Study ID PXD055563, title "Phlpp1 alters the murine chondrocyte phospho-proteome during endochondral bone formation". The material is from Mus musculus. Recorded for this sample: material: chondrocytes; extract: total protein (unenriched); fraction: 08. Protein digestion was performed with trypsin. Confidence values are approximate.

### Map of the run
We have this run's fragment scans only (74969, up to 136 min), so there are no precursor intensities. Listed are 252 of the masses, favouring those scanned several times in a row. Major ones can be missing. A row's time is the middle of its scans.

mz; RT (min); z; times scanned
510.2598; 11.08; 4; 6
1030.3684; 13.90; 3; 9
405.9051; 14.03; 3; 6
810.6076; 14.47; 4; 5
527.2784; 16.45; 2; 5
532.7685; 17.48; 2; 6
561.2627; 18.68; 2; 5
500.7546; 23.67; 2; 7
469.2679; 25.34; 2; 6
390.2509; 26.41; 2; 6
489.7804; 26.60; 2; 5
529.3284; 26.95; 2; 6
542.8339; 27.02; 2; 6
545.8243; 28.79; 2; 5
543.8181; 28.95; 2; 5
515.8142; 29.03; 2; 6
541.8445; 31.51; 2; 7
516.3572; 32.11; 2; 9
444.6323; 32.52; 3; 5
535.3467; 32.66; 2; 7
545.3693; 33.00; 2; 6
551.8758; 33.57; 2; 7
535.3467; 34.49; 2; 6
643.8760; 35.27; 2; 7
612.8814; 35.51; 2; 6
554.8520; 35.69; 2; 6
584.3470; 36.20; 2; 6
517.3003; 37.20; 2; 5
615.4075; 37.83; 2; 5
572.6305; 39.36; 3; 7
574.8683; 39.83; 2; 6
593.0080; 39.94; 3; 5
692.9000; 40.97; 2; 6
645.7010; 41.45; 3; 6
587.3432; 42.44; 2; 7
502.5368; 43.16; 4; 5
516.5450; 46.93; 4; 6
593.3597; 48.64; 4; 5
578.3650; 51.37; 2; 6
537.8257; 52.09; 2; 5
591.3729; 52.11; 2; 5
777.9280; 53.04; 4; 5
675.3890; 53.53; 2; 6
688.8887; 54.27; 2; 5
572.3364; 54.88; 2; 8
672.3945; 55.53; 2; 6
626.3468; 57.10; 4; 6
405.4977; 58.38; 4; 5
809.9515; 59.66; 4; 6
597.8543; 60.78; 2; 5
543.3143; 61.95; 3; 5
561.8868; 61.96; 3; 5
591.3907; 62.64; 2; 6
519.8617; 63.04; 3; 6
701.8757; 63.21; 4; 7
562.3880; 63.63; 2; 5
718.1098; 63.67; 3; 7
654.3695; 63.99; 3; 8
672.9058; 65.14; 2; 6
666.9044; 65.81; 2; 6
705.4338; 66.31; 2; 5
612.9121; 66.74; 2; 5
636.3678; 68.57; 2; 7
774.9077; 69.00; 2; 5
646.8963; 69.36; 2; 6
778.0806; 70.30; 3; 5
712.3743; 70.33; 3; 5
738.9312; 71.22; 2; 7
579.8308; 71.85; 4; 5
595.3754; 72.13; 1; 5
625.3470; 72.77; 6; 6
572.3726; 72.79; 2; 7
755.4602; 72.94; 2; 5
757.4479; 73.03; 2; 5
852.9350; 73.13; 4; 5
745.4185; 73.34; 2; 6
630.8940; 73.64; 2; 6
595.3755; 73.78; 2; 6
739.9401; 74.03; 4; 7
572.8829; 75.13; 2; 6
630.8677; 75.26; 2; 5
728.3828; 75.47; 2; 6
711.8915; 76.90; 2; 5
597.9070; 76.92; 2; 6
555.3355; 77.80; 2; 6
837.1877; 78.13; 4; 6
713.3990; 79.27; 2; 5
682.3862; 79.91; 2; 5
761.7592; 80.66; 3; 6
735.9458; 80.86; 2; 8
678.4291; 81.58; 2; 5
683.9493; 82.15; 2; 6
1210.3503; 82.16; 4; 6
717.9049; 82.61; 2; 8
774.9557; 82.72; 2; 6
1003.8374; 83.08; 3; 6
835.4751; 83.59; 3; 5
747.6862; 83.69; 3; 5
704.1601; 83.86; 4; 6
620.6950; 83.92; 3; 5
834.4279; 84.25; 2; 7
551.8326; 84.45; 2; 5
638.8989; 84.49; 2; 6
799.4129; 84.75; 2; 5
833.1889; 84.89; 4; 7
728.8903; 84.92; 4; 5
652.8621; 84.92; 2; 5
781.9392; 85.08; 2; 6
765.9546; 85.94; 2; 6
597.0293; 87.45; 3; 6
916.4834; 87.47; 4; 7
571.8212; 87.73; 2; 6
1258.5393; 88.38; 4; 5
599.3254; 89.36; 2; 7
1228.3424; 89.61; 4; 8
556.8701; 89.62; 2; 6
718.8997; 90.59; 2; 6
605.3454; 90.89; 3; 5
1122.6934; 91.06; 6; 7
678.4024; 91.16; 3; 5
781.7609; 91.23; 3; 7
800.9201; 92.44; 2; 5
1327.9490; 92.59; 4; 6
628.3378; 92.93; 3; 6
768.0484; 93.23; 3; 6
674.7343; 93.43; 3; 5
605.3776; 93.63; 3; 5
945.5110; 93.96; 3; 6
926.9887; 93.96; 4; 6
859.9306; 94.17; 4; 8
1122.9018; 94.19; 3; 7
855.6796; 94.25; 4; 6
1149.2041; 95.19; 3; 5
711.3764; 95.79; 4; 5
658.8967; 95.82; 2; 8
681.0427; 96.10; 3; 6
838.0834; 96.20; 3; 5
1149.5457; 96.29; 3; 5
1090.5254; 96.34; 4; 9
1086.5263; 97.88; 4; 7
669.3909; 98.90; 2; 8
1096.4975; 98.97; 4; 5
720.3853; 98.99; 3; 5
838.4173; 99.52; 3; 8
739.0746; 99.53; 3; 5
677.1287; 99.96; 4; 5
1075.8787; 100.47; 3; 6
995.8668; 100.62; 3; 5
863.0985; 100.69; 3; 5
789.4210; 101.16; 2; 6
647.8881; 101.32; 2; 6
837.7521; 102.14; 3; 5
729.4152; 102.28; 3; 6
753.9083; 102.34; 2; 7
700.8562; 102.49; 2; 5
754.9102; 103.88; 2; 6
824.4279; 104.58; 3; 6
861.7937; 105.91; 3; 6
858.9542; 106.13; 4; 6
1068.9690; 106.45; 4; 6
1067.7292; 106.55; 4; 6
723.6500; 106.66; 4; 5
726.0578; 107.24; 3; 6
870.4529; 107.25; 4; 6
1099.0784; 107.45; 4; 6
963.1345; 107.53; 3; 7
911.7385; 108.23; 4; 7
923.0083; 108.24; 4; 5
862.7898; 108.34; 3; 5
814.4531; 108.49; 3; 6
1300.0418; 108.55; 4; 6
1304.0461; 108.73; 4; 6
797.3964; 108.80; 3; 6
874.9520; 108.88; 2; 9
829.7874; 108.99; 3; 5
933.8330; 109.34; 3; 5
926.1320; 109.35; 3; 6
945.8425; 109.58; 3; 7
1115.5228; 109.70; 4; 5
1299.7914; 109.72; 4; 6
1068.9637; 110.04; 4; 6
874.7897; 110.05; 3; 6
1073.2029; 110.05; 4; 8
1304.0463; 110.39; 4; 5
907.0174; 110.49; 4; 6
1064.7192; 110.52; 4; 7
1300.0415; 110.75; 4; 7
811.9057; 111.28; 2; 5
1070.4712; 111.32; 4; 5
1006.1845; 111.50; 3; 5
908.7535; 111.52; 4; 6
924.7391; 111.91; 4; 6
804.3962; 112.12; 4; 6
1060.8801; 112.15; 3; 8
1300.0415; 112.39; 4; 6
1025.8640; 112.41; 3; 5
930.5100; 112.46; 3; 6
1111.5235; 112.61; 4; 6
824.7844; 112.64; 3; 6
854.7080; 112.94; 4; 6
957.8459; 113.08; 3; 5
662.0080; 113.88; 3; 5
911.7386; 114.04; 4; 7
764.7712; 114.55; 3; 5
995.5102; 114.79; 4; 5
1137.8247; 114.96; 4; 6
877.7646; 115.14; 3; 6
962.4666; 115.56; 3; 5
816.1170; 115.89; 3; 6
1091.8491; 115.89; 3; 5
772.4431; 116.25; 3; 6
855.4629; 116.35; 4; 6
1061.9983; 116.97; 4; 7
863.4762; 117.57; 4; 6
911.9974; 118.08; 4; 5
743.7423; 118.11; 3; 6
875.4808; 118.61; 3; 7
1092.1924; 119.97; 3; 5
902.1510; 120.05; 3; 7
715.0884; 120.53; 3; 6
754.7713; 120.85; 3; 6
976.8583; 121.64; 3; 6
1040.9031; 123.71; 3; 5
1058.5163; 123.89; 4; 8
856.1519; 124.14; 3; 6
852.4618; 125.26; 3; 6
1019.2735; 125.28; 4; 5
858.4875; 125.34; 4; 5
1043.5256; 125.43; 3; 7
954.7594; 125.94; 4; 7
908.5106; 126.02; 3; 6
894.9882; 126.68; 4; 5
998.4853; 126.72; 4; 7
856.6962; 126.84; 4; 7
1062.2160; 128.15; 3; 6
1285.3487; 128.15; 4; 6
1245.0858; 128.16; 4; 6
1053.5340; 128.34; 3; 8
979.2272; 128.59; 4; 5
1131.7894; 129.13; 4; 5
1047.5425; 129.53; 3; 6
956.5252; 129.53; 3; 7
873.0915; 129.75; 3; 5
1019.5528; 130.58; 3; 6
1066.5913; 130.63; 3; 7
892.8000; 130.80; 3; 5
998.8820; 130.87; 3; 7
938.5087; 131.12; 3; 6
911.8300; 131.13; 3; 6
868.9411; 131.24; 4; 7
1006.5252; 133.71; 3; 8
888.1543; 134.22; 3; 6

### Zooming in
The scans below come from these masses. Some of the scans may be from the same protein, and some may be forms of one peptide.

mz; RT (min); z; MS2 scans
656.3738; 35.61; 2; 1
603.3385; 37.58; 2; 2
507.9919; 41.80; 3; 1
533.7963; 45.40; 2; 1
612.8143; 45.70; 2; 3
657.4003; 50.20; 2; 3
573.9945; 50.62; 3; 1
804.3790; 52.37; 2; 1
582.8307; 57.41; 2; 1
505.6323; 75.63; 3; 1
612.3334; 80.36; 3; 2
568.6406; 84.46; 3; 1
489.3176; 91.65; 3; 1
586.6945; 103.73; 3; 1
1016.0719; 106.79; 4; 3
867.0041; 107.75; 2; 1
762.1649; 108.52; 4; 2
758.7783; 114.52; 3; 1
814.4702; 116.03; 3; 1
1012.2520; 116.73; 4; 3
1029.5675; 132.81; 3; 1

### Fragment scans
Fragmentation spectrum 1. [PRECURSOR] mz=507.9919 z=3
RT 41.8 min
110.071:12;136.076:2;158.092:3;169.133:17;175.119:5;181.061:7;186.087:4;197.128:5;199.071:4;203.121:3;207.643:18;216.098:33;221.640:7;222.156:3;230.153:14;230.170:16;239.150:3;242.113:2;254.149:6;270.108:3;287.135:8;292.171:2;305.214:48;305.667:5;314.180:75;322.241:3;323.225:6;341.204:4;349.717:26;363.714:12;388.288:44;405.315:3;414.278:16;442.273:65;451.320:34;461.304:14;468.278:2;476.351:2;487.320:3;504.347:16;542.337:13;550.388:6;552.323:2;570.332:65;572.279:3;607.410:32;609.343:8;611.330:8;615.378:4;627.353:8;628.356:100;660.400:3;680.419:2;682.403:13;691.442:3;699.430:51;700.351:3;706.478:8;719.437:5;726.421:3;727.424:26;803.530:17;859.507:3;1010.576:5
Fragment matches: {"b2-NH3+": 199.07, "b2+": 216.10, "b3-NH3+": 270.11, "b3+": 287.14, "whole tag": 305.21, "y1+": 451.32, "y2+": 550.39, "y3+": 607.41, "a4+": 691.44, "y4+": 706.48, "b4+": 719.44, "y5+": 803.53}
Plausible peptides: {"SQAK[TMTpro]PVGVK[TMTpro]": "99%"}

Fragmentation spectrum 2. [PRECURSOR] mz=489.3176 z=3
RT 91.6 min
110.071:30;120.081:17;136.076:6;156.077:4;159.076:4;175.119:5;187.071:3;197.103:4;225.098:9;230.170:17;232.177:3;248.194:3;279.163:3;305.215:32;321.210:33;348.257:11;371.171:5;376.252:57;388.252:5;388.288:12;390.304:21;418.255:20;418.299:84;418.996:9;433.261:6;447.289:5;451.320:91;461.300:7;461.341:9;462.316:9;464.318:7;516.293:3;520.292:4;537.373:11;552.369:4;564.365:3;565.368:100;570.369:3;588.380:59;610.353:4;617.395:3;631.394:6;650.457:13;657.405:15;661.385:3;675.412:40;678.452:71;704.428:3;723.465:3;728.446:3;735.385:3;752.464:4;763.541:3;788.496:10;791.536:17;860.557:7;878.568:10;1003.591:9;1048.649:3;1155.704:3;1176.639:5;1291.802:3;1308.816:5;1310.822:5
Fragment matches: {"immonium H": 110.07, "immonium F": 120.08, "internal-SH-CO": 197.10, "internal-SH": 225.10, "whole tag": 305.22, "a1+": 390.30, "b1+": 418.30, "y1+": 451.32, "a2+": 537.37, "b2+": 565.37, "y2-H2O+": 570.37, "y2+": 588.38, "a3+": 650.46, "y3-H2O+": 657.41, "y3+": 675.41, "b3+": 678.45, "a4+": 763.54, "y4+": 788.50, "b4+": 791.54, "b5-H2O+": 860.56, "b5+": 878.57, "y6+": 1048.65}
Plausible peptides: {"[TMTpro]-LFLLSHK[TMTpro]": "99%"}

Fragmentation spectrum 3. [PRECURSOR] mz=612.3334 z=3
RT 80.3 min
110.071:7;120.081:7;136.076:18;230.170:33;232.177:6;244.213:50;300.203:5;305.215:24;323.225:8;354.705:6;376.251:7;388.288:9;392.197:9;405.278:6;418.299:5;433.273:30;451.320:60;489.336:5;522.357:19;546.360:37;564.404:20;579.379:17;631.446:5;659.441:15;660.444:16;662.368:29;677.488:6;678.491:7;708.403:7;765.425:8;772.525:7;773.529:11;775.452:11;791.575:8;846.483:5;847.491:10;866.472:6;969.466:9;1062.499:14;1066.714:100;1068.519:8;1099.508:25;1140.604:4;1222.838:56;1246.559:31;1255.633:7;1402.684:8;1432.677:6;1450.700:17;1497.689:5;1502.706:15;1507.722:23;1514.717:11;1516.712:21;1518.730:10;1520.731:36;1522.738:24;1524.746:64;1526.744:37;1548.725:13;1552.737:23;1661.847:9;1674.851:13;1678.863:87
Fragment matches: nothing assigned
Plausible peptides: unknown

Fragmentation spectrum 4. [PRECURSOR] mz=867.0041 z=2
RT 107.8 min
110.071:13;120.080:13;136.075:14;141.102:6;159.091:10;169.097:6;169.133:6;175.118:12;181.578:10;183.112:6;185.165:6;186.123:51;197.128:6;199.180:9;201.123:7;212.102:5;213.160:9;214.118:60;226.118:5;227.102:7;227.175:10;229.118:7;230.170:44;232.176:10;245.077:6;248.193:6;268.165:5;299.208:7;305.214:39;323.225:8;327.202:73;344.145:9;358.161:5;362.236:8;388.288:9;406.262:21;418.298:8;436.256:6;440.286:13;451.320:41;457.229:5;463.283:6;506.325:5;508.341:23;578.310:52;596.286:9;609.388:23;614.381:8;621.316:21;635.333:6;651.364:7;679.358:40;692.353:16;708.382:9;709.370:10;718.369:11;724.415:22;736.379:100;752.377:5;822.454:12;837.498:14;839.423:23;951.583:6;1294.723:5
Fragment matches: {"a2+": 186.12, "b2+": 214.12, "a3+": 299.21, "whole tag": 305.21, "b3+": 327.20, "internal-VED": 344.15, "internal-EDI": 358.16, "b4+": 440.29, "y1+": 451.32, "internal-IVED": 457.23, "y2+": 508.34, "y3+": 609.39, "b6-NH3+": 651.36, "y4+": 724.42, "y5+": 837.50}
Plausible peptides: {"NVLIVEDIIDTGK[TMTpro]": "99%"}

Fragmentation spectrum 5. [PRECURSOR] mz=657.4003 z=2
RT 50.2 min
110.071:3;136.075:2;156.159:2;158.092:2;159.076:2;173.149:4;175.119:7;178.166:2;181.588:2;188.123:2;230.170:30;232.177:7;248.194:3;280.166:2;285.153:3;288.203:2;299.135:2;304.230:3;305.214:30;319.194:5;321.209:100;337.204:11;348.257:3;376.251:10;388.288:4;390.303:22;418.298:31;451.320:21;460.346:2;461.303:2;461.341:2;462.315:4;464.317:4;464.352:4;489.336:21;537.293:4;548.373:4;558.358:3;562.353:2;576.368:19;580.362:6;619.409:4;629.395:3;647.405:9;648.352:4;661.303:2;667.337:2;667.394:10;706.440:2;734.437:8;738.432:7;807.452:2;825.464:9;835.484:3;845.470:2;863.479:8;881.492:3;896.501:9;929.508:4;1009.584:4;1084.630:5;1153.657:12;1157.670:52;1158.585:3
Fragment matches: {"whole tag": 305.21, "a1+": 390.30, "b1+": 418.30, "y1+": 451.32, "a2+": 461.34, "b2+": 489.34, "a3+": 548.37, "b3-H2O+": 558.36, "y2-H2O+": 562.35, "b3+": 576.37, "y2+": 580.36, "a4+": 619.41, "b4-H2O+": 629.40, "b4+": 647.41, "y3+": 667.39, "a5+": 706.44, "b5+": 734.44, "y4+": 738.43, "y5-H2O+": 807.45, "y5+": 825.46, "a6+": 835.48, "b6-H2O+": 845.47, "b6+": 863.48, "y6+": 896.50}
Plausible peptides: {"[TMTpro]-LASASEK[TMTpro]": "99%"}

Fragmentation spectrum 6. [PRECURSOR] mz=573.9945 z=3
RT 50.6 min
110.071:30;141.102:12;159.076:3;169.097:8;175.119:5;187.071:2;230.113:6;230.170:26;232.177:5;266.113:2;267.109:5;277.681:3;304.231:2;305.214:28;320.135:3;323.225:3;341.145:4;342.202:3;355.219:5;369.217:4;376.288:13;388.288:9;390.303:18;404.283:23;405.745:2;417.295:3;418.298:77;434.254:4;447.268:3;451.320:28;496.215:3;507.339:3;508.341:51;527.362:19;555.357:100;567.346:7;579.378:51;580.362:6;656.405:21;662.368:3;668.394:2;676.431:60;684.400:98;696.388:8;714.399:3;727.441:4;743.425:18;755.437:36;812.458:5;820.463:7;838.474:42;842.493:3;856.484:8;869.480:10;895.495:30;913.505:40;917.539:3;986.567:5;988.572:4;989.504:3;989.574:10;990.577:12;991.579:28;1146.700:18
Fragment matches: {"immonium H": 110.07, "internal-PA-CO": 141.10, "internal-TG": 159.08, "internal-PA": 169.10, "internal-ATG": 230.11, "internal-HE": 267.11, "whole tag": 305.21, "b4-H2O++": 369.22, "a1+": 390.30, "b1+": 418.30, "y1+": 451.32, "y2+": 508.34, "a2+": 527.36, "b2+": 555.36, "y3+": 579.38, "a3+": 656.41, "y4+": 676.43, "b3+": 684.40, "a4+": 727.44, "b4+": 755.44, "b5-H2O+": 838.47, "b5+": 856.48, "b6-H2O+": 895.50, "b6+": 913.51}
Plausible peptides: {"[TMTpro]-IHEATGMPAGK[TMTpro]": "99%"}

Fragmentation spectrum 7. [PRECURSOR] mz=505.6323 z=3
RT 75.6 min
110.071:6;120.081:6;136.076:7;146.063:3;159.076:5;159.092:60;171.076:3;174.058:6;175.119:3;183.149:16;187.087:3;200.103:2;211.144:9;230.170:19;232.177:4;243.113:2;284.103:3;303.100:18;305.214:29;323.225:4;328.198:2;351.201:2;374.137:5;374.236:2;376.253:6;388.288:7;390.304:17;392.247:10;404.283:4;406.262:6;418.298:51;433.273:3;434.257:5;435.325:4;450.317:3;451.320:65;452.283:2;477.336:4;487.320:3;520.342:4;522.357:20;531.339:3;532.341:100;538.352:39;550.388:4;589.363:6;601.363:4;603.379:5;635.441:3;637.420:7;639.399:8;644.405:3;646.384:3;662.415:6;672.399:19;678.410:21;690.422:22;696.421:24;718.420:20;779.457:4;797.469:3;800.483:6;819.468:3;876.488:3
Fragment matches: {"internal-TG": 159.08, "immonium W": 159.09, "whole tag": 305.21, "a1+": 390.30, "b1+": 418.30, "y1+": 451.32, "y2-H2O+": 520.34, "b2+": 532.34, "y2+": 538.35, "y3+": 639.40, "y4-H2O+": 678.41, "a3+": 690.42, "y4+": 696.42, "b3+": 718.42, "y5-H2O+": 779.46, "y5+": 797.47, "b4+": 819.47, "b5+": 876.49}
Plausible peptides: {"[TMTpro]-LNWTGTSK[TMTpro]": "99%"}

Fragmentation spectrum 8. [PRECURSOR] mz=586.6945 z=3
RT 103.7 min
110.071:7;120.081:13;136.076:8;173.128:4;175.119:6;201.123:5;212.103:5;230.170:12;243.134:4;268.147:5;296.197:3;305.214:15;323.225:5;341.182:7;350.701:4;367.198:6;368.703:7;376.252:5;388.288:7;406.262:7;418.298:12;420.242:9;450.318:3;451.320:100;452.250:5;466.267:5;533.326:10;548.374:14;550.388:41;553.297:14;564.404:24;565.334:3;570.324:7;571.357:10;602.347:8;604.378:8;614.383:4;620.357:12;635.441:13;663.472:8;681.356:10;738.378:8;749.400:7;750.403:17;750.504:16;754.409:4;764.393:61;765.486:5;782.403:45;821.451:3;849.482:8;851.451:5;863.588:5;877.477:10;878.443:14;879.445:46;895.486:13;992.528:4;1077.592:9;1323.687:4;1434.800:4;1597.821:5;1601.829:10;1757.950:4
Fragment matches: {"internal-LS-CO": 173.13, "internal-LS": 201.12, "whole tag": 305.21, "b1+": 406.26, "y1+": 451.32, "y2+": 550.39, "b2+": 553.30, "y3+": 663.47, "b3+": 681.36, "y4+": 750.50, "a4+": 754.41, "b4-H2O+": 764.39, "b4+": 782.40, "y5+": 863.59, "b5-H2O+": 877.48, "b5+": 895.49, "b7-H2O+": 1077.59}
Plausible peptides: {"[TMTpro]-TM[Oxidation]QTLLSLVK[TMTpro]": "99%"}
Likely also present: [TMTpro]-DLSEELEALK[TMTpro] [z=3] - b2+ 533.33, y2+ 564.40, b3+ 620.36, y3+ 635.44, b4+ 749.40, b5+ 878.44

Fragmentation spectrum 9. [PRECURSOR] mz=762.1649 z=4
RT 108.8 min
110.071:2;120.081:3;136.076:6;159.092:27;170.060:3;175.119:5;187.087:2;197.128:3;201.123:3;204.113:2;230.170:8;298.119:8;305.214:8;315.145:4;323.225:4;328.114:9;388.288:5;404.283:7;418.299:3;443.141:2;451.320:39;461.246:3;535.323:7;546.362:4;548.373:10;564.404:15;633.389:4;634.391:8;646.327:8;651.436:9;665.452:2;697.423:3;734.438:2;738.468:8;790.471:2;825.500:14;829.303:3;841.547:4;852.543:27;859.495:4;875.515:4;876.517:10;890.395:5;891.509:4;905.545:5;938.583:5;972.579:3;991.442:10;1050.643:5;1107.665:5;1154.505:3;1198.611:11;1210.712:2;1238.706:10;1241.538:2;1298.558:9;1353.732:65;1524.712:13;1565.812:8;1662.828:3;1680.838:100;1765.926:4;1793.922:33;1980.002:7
Fragment matches: {"immonium W": 159.09, "internal-LS": 201.12, "whole tag": 305.21, "internal-WQ": 315.15, "internal-DPD": 328.11, "internal-DPDD": 443.14, "y1+": 451.32, "y2+": 564.40, "y3+": 651.44, "y4+": 738.47, "y5+": 825.50, "b2+": 852.54, "y6+": 938.58, "b4+": 1050.64, "b5+": 1107.67, "a6+": 1210.71, "b6+": 1238.71, "b7+": 1353.73, "b9+": 1565.81, "b10-H2O+": 1662.83, "b10+": 1680.84, "a11+": 1765.93, "b11+": 1793.92, "b12+": 1980.00}
Plausible peptides: {"[TMTpro]-K[TMTpro]DPTGMDPDDIWQLSSSLK[TMTpro]": "99%"}
Likely also present: [TMTpro]-VMVELLGSYTEDNASQAR [z=3] - y1+ 175.12, y4+ 461.25, b2+ 535.32, b3+ 634.39, y6+ 646.33, b5+ 876.52, y8+ 890.40, y9+ 991.44, y10+ 1154.51, y11+ 1241.54, y12+ 1298.56

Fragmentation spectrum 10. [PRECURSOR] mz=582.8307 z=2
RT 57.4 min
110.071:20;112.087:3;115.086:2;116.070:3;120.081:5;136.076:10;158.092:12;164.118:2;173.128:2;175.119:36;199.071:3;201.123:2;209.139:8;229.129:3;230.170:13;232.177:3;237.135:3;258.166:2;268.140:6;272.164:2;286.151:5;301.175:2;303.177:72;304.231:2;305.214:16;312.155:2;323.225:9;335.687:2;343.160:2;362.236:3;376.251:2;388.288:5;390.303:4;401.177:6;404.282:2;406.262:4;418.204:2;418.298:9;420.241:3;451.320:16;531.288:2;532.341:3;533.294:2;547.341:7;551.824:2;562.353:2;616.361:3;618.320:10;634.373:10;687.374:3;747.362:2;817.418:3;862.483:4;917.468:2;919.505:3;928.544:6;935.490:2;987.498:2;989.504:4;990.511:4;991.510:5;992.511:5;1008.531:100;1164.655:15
Fragment matches: {"immonium R-NH3": 112.09, "y1-NH3+": 158.09, "y1+": 175.12, "y2-NH3+": 229.13, "y3-NH3+": 286.15, "y3+": 303.18, "whole tag": 305.21, "a1+": 390.30, "y4-NH3+": 401.18, "y4+": 418.20, "b1+": 418.30, "y5+": 531.29, "b2+": 547.34, "b3-H2O+": 616.36, "y6+": 618.32, "b3+": 634.37, "y7+": 747.36, "b5+": 862.48, "b6+": 919.51, "p+": 1164.66}
Plausible peptides: {"[TMTpro]-LESIDGAR": "99%"}

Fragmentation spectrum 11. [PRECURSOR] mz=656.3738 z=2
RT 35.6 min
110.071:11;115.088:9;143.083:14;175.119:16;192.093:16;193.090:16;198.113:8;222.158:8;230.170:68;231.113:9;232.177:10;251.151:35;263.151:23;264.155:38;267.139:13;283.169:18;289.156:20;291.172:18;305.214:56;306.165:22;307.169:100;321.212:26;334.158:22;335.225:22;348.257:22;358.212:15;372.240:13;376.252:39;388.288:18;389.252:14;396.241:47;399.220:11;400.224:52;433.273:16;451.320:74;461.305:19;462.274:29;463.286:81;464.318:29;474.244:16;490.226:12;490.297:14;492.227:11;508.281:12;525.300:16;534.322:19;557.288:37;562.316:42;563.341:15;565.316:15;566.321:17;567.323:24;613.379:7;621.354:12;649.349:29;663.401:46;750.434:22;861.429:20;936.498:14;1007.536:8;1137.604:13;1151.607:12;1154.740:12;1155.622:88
Fragment matches: {"whole tag": 305.21, "a1+": 348.26, "b1+": 376.25, "b2+": 433.27, "y1+": 451.32, "a3+": 534.32, "b3+": 562.32, "a4+": 621.35, "b4+": 649.35, "y3+": 663.40, "y4+": 750.43, "b6+": 861.43, "y6+": 936.50}
Plausible peptides: {"[TMTpro]-AGESPDK[TMTpro]": "98%"}

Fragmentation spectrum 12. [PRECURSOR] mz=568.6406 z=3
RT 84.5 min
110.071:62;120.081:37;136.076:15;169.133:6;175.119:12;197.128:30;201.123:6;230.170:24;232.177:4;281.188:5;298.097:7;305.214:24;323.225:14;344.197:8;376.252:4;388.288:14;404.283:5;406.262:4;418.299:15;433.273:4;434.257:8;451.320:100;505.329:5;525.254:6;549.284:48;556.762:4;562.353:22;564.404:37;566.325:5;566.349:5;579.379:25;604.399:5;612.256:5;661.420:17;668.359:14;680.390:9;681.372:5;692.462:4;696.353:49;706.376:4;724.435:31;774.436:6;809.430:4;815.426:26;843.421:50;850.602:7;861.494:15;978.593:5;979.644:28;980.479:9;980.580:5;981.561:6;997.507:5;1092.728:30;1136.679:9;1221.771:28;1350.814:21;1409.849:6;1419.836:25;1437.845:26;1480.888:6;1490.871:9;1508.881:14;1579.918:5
Fragment matches: {"immonium H": 110.07, "immonium F": 120.08, "internal-HC[Carbamidomethyl]": 298.10, "whole tag": 305.21, "a1+": 406.26, "b1+": 434.26, "y1+": 451.32, "b2+": 549.28, "y2+": 564.40, "a3+": 668.36, "b3+": 696.35, "y3+": 724.44, "a4+": 815.43, "b4+": 843.42, "y4+": 861.49, "b5+": 980.48}
Plausible peptides: {"[TMTpro]-EDFFHC[Carbamidomethyl]LK[TMTpro]": "99%"}

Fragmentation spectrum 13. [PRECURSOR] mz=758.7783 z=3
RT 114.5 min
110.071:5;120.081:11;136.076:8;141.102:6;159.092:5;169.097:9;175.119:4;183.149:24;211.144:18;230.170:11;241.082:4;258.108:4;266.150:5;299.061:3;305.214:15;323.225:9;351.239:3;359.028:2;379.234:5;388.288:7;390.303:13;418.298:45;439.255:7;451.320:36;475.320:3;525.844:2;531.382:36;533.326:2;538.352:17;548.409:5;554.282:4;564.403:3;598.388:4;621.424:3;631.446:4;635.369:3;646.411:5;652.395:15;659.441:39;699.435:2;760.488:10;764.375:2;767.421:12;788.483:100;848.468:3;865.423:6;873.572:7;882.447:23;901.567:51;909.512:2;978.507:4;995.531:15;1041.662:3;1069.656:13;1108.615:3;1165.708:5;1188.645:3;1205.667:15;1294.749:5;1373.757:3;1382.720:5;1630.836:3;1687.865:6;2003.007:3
Fragment matches: {"internal-PA-CO": 141.10, "internal-PA": 169.10, "internal-LP-CO": 183.15, "internal-LP": 211.14, "internal-QE": 258.11, "internal-PAP": 266.15, "whole tag": 305.21, "internal-LPAP": 379.23, "a1+": 390.30, "b1+": 418.30, "internal-PLLD": 439.26, "y1+": 451.32, "b2+": 531.38, "y2+": 538.35, "internal-PLLDD": 554.28, "a3+": 631.45, "y3-NH3+": 635.37, "y3+": 652.40, "b3+": 659.44, "a4+": 760.49, "y4+": 767.42, "b4+": 788.48, "y5-NH3+": 865.42, "a5+": 873.57, "y5+": 882.45, "b5+": 901.57, "y6-NH3+": 978.51, "y6+": 995.53, "a7+": 1041.66, "b7+": 1069.66, "y7+": 1108.62, "y8-NH3+": 1188.65, "y8+": 1205.67, "y10+": 1373.76}
Plausible peptides: {"[TMTpro]-ILQELPAPLLDDNSK[TMTpro]": "99%"}

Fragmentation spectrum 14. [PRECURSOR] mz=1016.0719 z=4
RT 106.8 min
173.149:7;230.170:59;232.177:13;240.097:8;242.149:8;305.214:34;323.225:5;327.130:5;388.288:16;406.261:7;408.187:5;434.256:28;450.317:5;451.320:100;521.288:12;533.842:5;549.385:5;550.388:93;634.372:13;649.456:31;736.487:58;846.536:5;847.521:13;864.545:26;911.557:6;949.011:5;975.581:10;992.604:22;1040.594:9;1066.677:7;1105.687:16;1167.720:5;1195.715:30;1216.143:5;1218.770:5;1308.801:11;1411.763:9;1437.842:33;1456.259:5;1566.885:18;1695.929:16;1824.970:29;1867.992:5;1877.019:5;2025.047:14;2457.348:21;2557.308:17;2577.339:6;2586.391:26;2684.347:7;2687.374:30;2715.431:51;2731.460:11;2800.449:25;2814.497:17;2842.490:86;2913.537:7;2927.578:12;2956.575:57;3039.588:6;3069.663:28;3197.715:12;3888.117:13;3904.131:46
Fragment matches: {"internal-QL": 242.15, "whole tag": 305.21, "a1+": 406.26, "b1+": 434.26, "y1+": 451.32, "b2+": 521.29, "b4++": 533.84, "y2+": 550.39, "b3+": 634.37, "y3+": 649.46, "y4+": 736.49, "y5-H2O+": 846.54, "y5-NH3+": 847.52, "y5+": 864.55, "y6-NH3+": 975.58, "y6+": 992.60, "b4+": 1066.68, "y7+": 1105.69, "a5+": 1167.72, "b5+": 1195.72, "y8+": 1218.77, "b6+": 1308.80, "b7+": 1437.84, "b8+": 1566.89, "b9+": 1695.93, "b10+": 1824.97, "b12+": 2025.05, "b13+": 2457.35, "b14+": 2586.39, "b15+": 2715.43, "b17+": 2956.58, "b18+": 3069.66, "b19+": 3197.72}
Plausible peptides: {"[TMTpro]-ESLK[TMTpro]ELEEEEAEK[TMTpro]EEQLLQQSVVK[TMTpro]": "99%"}

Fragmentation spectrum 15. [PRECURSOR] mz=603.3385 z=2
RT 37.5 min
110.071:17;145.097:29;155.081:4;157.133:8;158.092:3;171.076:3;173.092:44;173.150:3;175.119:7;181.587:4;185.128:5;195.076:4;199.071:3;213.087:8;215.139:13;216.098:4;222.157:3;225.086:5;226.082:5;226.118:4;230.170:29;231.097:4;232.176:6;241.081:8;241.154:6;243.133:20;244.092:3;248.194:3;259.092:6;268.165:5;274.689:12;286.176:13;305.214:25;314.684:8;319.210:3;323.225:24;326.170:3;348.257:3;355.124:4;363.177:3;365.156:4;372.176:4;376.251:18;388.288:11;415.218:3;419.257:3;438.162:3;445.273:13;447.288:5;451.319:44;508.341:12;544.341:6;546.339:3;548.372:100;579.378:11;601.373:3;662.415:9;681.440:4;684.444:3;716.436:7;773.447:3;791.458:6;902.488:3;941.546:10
Fragment matches: {"a2+": 145.10, "b2-H2O+": 155.08, "internal-AL-CO": 157.13, "b2+": 173.09, "internal-AL": 185.13, "internal-LE-CO": 215.14, "internal-EN-CO": 216.10, "internal-EN-H2O": 226.08, "internal-EE-CO": 231.10, "internal-EE-H2O": 241.08, "internal-LE": 243.13, "internal-EN": 244.09, "internal-EE": 259.09, "b3-H2O+": 268.17, "b3+": 286.18, "whole tag": 305.21, "internal-LEE": 372.18, "b4+": 415.22, "y1+": 451.32, "y2+": 548.37, "y3+": 662.42, "y4-H2O+": 773.45, "y4+": 791.46, "y5-H2O+": 902.49}
Plausible peptides: {"TALEENPK[TMTpro]": "99%"}

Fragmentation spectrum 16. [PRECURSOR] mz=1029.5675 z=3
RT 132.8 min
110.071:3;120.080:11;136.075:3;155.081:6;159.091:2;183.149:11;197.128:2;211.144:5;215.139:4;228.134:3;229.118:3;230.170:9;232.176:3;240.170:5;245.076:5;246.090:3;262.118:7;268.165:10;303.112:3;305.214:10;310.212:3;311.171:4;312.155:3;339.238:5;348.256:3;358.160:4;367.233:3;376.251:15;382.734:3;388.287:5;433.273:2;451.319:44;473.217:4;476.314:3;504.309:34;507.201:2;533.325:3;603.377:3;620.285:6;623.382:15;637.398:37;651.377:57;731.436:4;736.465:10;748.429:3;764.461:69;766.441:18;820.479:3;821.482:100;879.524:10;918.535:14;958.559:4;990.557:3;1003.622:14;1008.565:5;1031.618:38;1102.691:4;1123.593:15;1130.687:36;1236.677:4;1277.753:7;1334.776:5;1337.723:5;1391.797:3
Fragment matches: {"immonium F": 120.08, "internal-GP": 155.08, "immonium W": 159.09, "internal-PL-CO": 183.15, "internal-LT-H2O": 197.13, "internal-PL": 211.14, "internal-LT": 215.14, "internal-NL": 228.13, "internal-ID": 229.12, "internal-DE": 245.08, "internal-MN": 246.09, "internal-FGG": 262.12, "internal-IGP": 268.17, "internal-GMN": 303.11, "whole tag": 305.21, "internal-PLV": 310.21, "a1+": 348.26, "internal-IDE": 358.16, "internal-GPLV": 367.23, "b1+": 376.25, "y1+": 451.32, "a2+": 476.31, "b2+": 504.31, "a3+": 623.38, "y2+": 637.40, "b3+": 651.38, "a4+": 736.47, "y3-H2O+": 748.43, "b4+": 764.46, "y3+": 766.44, "b5+": 821.48, "y4+": 879.52, "b6+": 918.54, "y5-H2O+": 990.56, "a7+": 1003.62, "y5+": 1008.57, "b7+": 1031.62, "a8+": 1102.69, "y6+": 1123.59, "b8+": 1130.69, "y7+": 1236.68, "b9+": 1277.75, "b10+": 1334.78, "y8+": 1337.72, "b11+": 1391.80}
Plausible peptides: {"[TMTpro]-AQFIGPLVFGGMNLTIDELEWK[TMTpro]": "99%"}

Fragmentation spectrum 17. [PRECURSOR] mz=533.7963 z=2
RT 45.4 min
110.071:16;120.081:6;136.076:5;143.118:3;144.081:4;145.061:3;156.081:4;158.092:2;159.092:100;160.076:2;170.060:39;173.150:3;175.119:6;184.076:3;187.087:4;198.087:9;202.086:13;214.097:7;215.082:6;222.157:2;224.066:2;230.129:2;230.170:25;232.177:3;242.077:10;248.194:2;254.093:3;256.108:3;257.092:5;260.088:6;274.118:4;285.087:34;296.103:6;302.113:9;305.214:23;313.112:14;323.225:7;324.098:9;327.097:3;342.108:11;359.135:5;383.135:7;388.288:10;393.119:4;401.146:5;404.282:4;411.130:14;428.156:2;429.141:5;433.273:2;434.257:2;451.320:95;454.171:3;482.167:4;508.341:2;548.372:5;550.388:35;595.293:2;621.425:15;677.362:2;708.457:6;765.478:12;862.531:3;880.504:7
Fragment matches: {"internal-GS": 145.06, "immonium W": 159.09, "internal-DGS-H2O": 242.08, "internal-DGS": 260.09, "a2+": 274.12, "b2+": 302.11, "whole tag": 305.21, "b3+": 359.14, "b4-H2O+": 428.16, "y1+": 451.32, "y2+": 550.39, "y3+": 621.43, "y4+": 708.46, "y5+": 765.48, "y6+": 880.50}
Plausible peptides: {"WDGSAVK[TMTpro]": "99%"}

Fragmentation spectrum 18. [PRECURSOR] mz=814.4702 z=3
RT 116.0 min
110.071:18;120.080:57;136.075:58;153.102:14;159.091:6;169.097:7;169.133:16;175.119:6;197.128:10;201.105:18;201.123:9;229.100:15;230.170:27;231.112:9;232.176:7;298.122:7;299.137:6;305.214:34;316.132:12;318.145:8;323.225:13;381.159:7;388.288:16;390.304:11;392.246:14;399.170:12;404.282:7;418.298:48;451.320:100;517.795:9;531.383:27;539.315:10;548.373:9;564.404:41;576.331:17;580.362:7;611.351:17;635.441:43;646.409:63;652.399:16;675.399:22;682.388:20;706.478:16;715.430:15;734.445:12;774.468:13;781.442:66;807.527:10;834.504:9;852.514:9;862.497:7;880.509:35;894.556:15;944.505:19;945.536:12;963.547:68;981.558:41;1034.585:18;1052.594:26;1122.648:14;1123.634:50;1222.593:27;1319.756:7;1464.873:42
Fragment matches: {"immonium F": 120.08, "internal-AP": 169.10, "internal-PV-CO": 169.13, "internal-PV": 197.13, "internal-PM-CO": 201.11, "internal-PM": 229.10, "internal-PMS-H2O": 298.12, "whole tag": 305.21, "internal-PMS": 316.13, "a1+": 390.30, "b1+": 418.30, "y1+": 451.32, "b2+": 531.38, "y2+": 564.40, "y3+": 635.44, "b3+": 646.41, "y4+": 706.48, "b4-H2O+": 715.43, "y5+": 807.53, "a5+": 852.51, "b5-H2O+": 862.50, "b5+": 880.51, "y6+": 894.56, "b6-H2O+": 963.55, "b6+": 981.56, "b7-H2O+": 1034.59, "b7+": 1052.59, "y8+": 1122.65, "b8+": 1123.63, "b10+": 1319.76}
Plausible peptides: {"[TMTpro]-ILDSFTAAPVPMSTAALK[TMTpro]": "99%"}
Likely also present: [TMTpro]-SFLEYYDFYEVAC[Carbamidomethyl]K[TMTpro] [z=3] - b2+ 539.32, y2+ 611.35, b3+ 652.40, y3+ 682.39, b4+ 781.44, b5+ 944.51, b7+ 1222.59

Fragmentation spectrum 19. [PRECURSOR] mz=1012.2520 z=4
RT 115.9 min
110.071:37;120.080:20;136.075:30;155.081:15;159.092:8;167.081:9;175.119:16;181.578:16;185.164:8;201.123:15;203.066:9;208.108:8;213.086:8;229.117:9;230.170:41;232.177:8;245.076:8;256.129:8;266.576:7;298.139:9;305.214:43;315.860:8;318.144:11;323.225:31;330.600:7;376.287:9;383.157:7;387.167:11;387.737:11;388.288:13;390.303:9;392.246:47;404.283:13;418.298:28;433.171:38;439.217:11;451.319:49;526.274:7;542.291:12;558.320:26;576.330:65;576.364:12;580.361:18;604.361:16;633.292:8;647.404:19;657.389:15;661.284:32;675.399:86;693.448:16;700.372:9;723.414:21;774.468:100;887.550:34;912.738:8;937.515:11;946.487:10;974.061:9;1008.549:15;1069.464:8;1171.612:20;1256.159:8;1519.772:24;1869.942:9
Fragment matches: {"immonium H": 110.07, "immonium F": 120.08, "immonium Y": 136.08, "internal-PG": 155.08, "internal-IS": 201.12, "internal-SD": 203.07, "internal-DL": 229.12, "internal-DE": 245.08, "whole tag": 305.21, "internal-PGY": 318.14, "b1+": 392.25, "internal-PGYD": 433.17, "y1+": 451.32, "b3-H2O+": 558.32, "b3+": 576.33, "y2+": 580.36, "a4+": 647.40, "b4-H2O+": 657.39, "internal-PGYDLD": 661.28, "b4+": 675.40, "y3+": 693.45, "b5+": 774.47, "b6+": 887.55, "y5+": 937.52, "y6+": 1008.55, "y7+": 1171.61, "y10+": 1519.77}
Plausible peptides: {"[TMTpro]-SPSVVISDDEPGYDLDLFC[Carbamidomethyl]IPNHYAEDLEK[TMTpro]": "90%"}

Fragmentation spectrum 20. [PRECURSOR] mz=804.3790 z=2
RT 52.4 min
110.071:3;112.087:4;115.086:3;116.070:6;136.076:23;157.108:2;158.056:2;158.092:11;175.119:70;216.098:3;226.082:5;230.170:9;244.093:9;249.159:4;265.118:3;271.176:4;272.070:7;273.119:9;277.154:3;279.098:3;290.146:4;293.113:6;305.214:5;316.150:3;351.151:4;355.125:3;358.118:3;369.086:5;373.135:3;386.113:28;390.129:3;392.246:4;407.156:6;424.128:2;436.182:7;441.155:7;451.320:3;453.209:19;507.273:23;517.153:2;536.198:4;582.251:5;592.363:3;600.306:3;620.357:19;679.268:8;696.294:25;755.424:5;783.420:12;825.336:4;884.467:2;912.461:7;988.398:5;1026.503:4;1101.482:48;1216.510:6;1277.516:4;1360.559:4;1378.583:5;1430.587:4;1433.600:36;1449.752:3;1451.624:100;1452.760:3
Fragment matches: {"immonium R-NH3": 112.09, "immonium Y": 136.08, "y1-H2O+": 157.11, "y1-NH3+": 158.09, "y1+": 175.12, "internal-EN-CO": 216.10, "internal-EN-H2O": 226.08, "internal-EN": 244.09, "internal-LY-CO": 249.16, "internal-YE-CO": 265.12, "y2-NH3+": 273.12, "internal-LY": 277.15, "internal-YD": 279.10, "y2+": 290.15, "internal-YE": 293.11, "whole tag": 305.21, "internal-ENE-H2O": 355.13, "internal-ENE": 373.14, "b1+": 392.25, "internal-YEN": 407.16, "y3-NH3+": 436.18, "y3+": 453.21, "b2+": 507.27, "internal-YENE": 536.20, "y4+": 582.25, "a3+": 592.36, "b3+": 620.36, "y5-NH3+": 679.27, "y5+": 696.29, "a4+": 755.42, "b4+": 783.42, "y6+": 825.34, "a5+": 884.47, "b5+": 912.46, "y7+": 988.40, "b6+": 1026.50, "y8+": 1101.48, "y9+": 1216.51}
Plausible peptides: {"[TMTpro]-SDLYENEYDR": "99%"}

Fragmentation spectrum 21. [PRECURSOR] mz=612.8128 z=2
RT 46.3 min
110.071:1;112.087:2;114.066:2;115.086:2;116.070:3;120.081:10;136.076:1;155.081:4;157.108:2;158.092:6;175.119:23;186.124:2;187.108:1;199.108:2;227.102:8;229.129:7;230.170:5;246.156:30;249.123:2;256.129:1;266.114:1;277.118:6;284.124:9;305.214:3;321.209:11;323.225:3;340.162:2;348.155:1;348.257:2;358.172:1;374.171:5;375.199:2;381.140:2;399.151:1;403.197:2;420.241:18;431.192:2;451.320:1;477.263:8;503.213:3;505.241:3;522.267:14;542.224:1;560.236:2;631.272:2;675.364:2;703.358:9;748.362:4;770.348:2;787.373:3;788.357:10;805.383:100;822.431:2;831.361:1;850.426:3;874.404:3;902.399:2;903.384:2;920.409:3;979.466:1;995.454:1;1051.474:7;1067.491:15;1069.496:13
Fragment matches: {"immonium R-NH3": 112.09, "immonium F": 120.08, "internal-GP": 155.08, "y1-H2O+": 157.11, "y1-NH3+": 158.09, "y1+": 175.12, "internal-PE-CO": 199.11, "internal-PE": 227.10, "y2-NH3+": 229.13, "y2+": 246.16, "internal-EF-CO": 249.12, "internal-GPE-H2O": 266.11, "internal-EF": 277.12, "internal-GPE": 284.12, "whole tag": 305.21, "internal-FEA": 348.16, "y3-NH3+": 358.17, "internal-PEF": 374.17, "y3+": 375.20, "y7++": 403.20, "b1+": 420.24, "internal-GPEF": 431.19, "b2+": 477.26, "internal-PEFE": 503.21, "y4-NH3+": 505.24, "y4+": 522.27, "a4+": 675.36, "b4+": 703.36, "y6+": 748.36, "y7-H2O+": 787.37, "y7-NH3+": 788.36, "y7+": 805.38, "a5+": 822.43, "b5+": 850.43, "b6+": 979.47}
Plausible peptides: {"[TMTpro]-N[Deamidated]GPEFEAR": "99%"}

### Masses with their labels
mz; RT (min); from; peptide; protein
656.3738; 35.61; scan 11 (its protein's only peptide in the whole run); [TMTpro]-AGESPDK[TMTpro]; Angptl2 (rests on one peptide)
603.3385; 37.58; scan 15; TALEENPK[TMTpro]; Pdcl3
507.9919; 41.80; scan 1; SQAK[TMTpro]PVGVK[TMTpro]; Ahsa1
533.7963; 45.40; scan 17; WDGSAVK[TMTpro]; Spcs2
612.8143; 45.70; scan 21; [TMTpro]-N[Deamidated]GPEFEAR; Sf3a1
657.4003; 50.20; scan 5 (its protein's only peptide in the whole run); [TMTpro]-LASASEK[TMTpro]; Wipi1 (rests on one peptide)
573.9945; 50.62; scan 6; [TMTpro]-IHEATGMPAGK[TMTpro]; Sf3a1
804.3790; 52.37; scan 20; [TMTpro]-SDLYENEYDR; Son
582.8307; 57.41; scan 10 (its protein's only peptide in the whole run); [TMTpro]-LESIDGAR; Gatd1 (rests on one peptide)
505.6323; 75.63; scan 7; [TMTpro]-LNWTGTSK[TMTpro]; Ahsa1
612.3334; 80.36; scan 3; unknown; -
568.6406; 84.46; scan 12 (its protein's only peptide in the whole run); [TMTpro]-EDFFHC[Carbamidomethyl]LK[TMTpro]; Rchy1 (rests on one peptide)
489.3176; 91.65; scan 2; [TMTpro]-LFLLSHK[TMTpro]; Ctc1
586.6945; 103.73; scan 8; [TMTpro]-TM[Oxidation]QTLLSLVK[TMTpro]; Hprt1
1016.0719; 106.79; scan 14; [TMTpro]-ESLK[TMTpro]ELEEEEAEK[TMTpro]EEQLLQQSVVK[TMTpro]; Pdcl3
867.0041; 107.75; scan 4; NVLIVEDIIDTGK[TMTpro]; Hprt1
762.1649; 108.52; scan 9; [TMTpro]-K[TMTpro]DPTGMDPDDIWQLSSSLK[TMTpro]; Spcs2
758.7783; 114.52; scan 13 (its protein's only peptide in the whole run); [TMTpro]-ILQELPAPLLDDNSK[TMTpro]; Elp4 (rests on one peptide)
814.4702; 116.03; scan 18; [TMTpro]-ILDSFTAAPVPMSTAALK[TMTpro]; Son
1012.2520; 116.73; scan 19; [TMTpro]-SPSVVISDDEPGYDLDLFC[Carbamidomethyl]IPNHYAEDLEK[TMTpro]; Hprt1
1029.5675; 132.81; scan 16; [TMTpro]-AQFIGPLVFGGMNLTIDELEWK[TMTpro]; Pdcl3

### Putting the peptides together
- Scans 1 and 7: 2 peptides of Activator of 90 kDa heat shock protein ATPase homolog 1 (Ahsa1, Q8BK64). These scans cover residues 87-94 and 195-203 of its 338 residues.
- Scans 4, 8 and 19: 3 peptides of Hypoxanthine-guanine phosphoribosyltransferase (Hprt1, P00493). These scans cover residues 5-34 and 129-151 of its 218 residues.
- Scans 6 and 21: 2 peptides of Splicing factor 3A subunit 1 (Sf3a1, Q8K4Z5). These scans cover residues 63-70 and 742-752 of its 791 residues.
- Scans 9 and 17: 2 peptides of Signal peptidase complex subunit 2 (Spcs2, Q9CYN2). These scans cover residues 51-57 and 146-164 of its 226 residues.
- Scans 14, 15 and 16: 3 peptides of Phosducin-like protein 3 (Pdcl3, Q8BVF2). These scans cover residues 24-47, 177-198 and 207-214 of its 240 residues.
- Scans 18 and 20: 2 peptides of Protein SON (Son, Q9QX47). These scans cover residues 238-255 and 1550-1559 of its 2444 residues.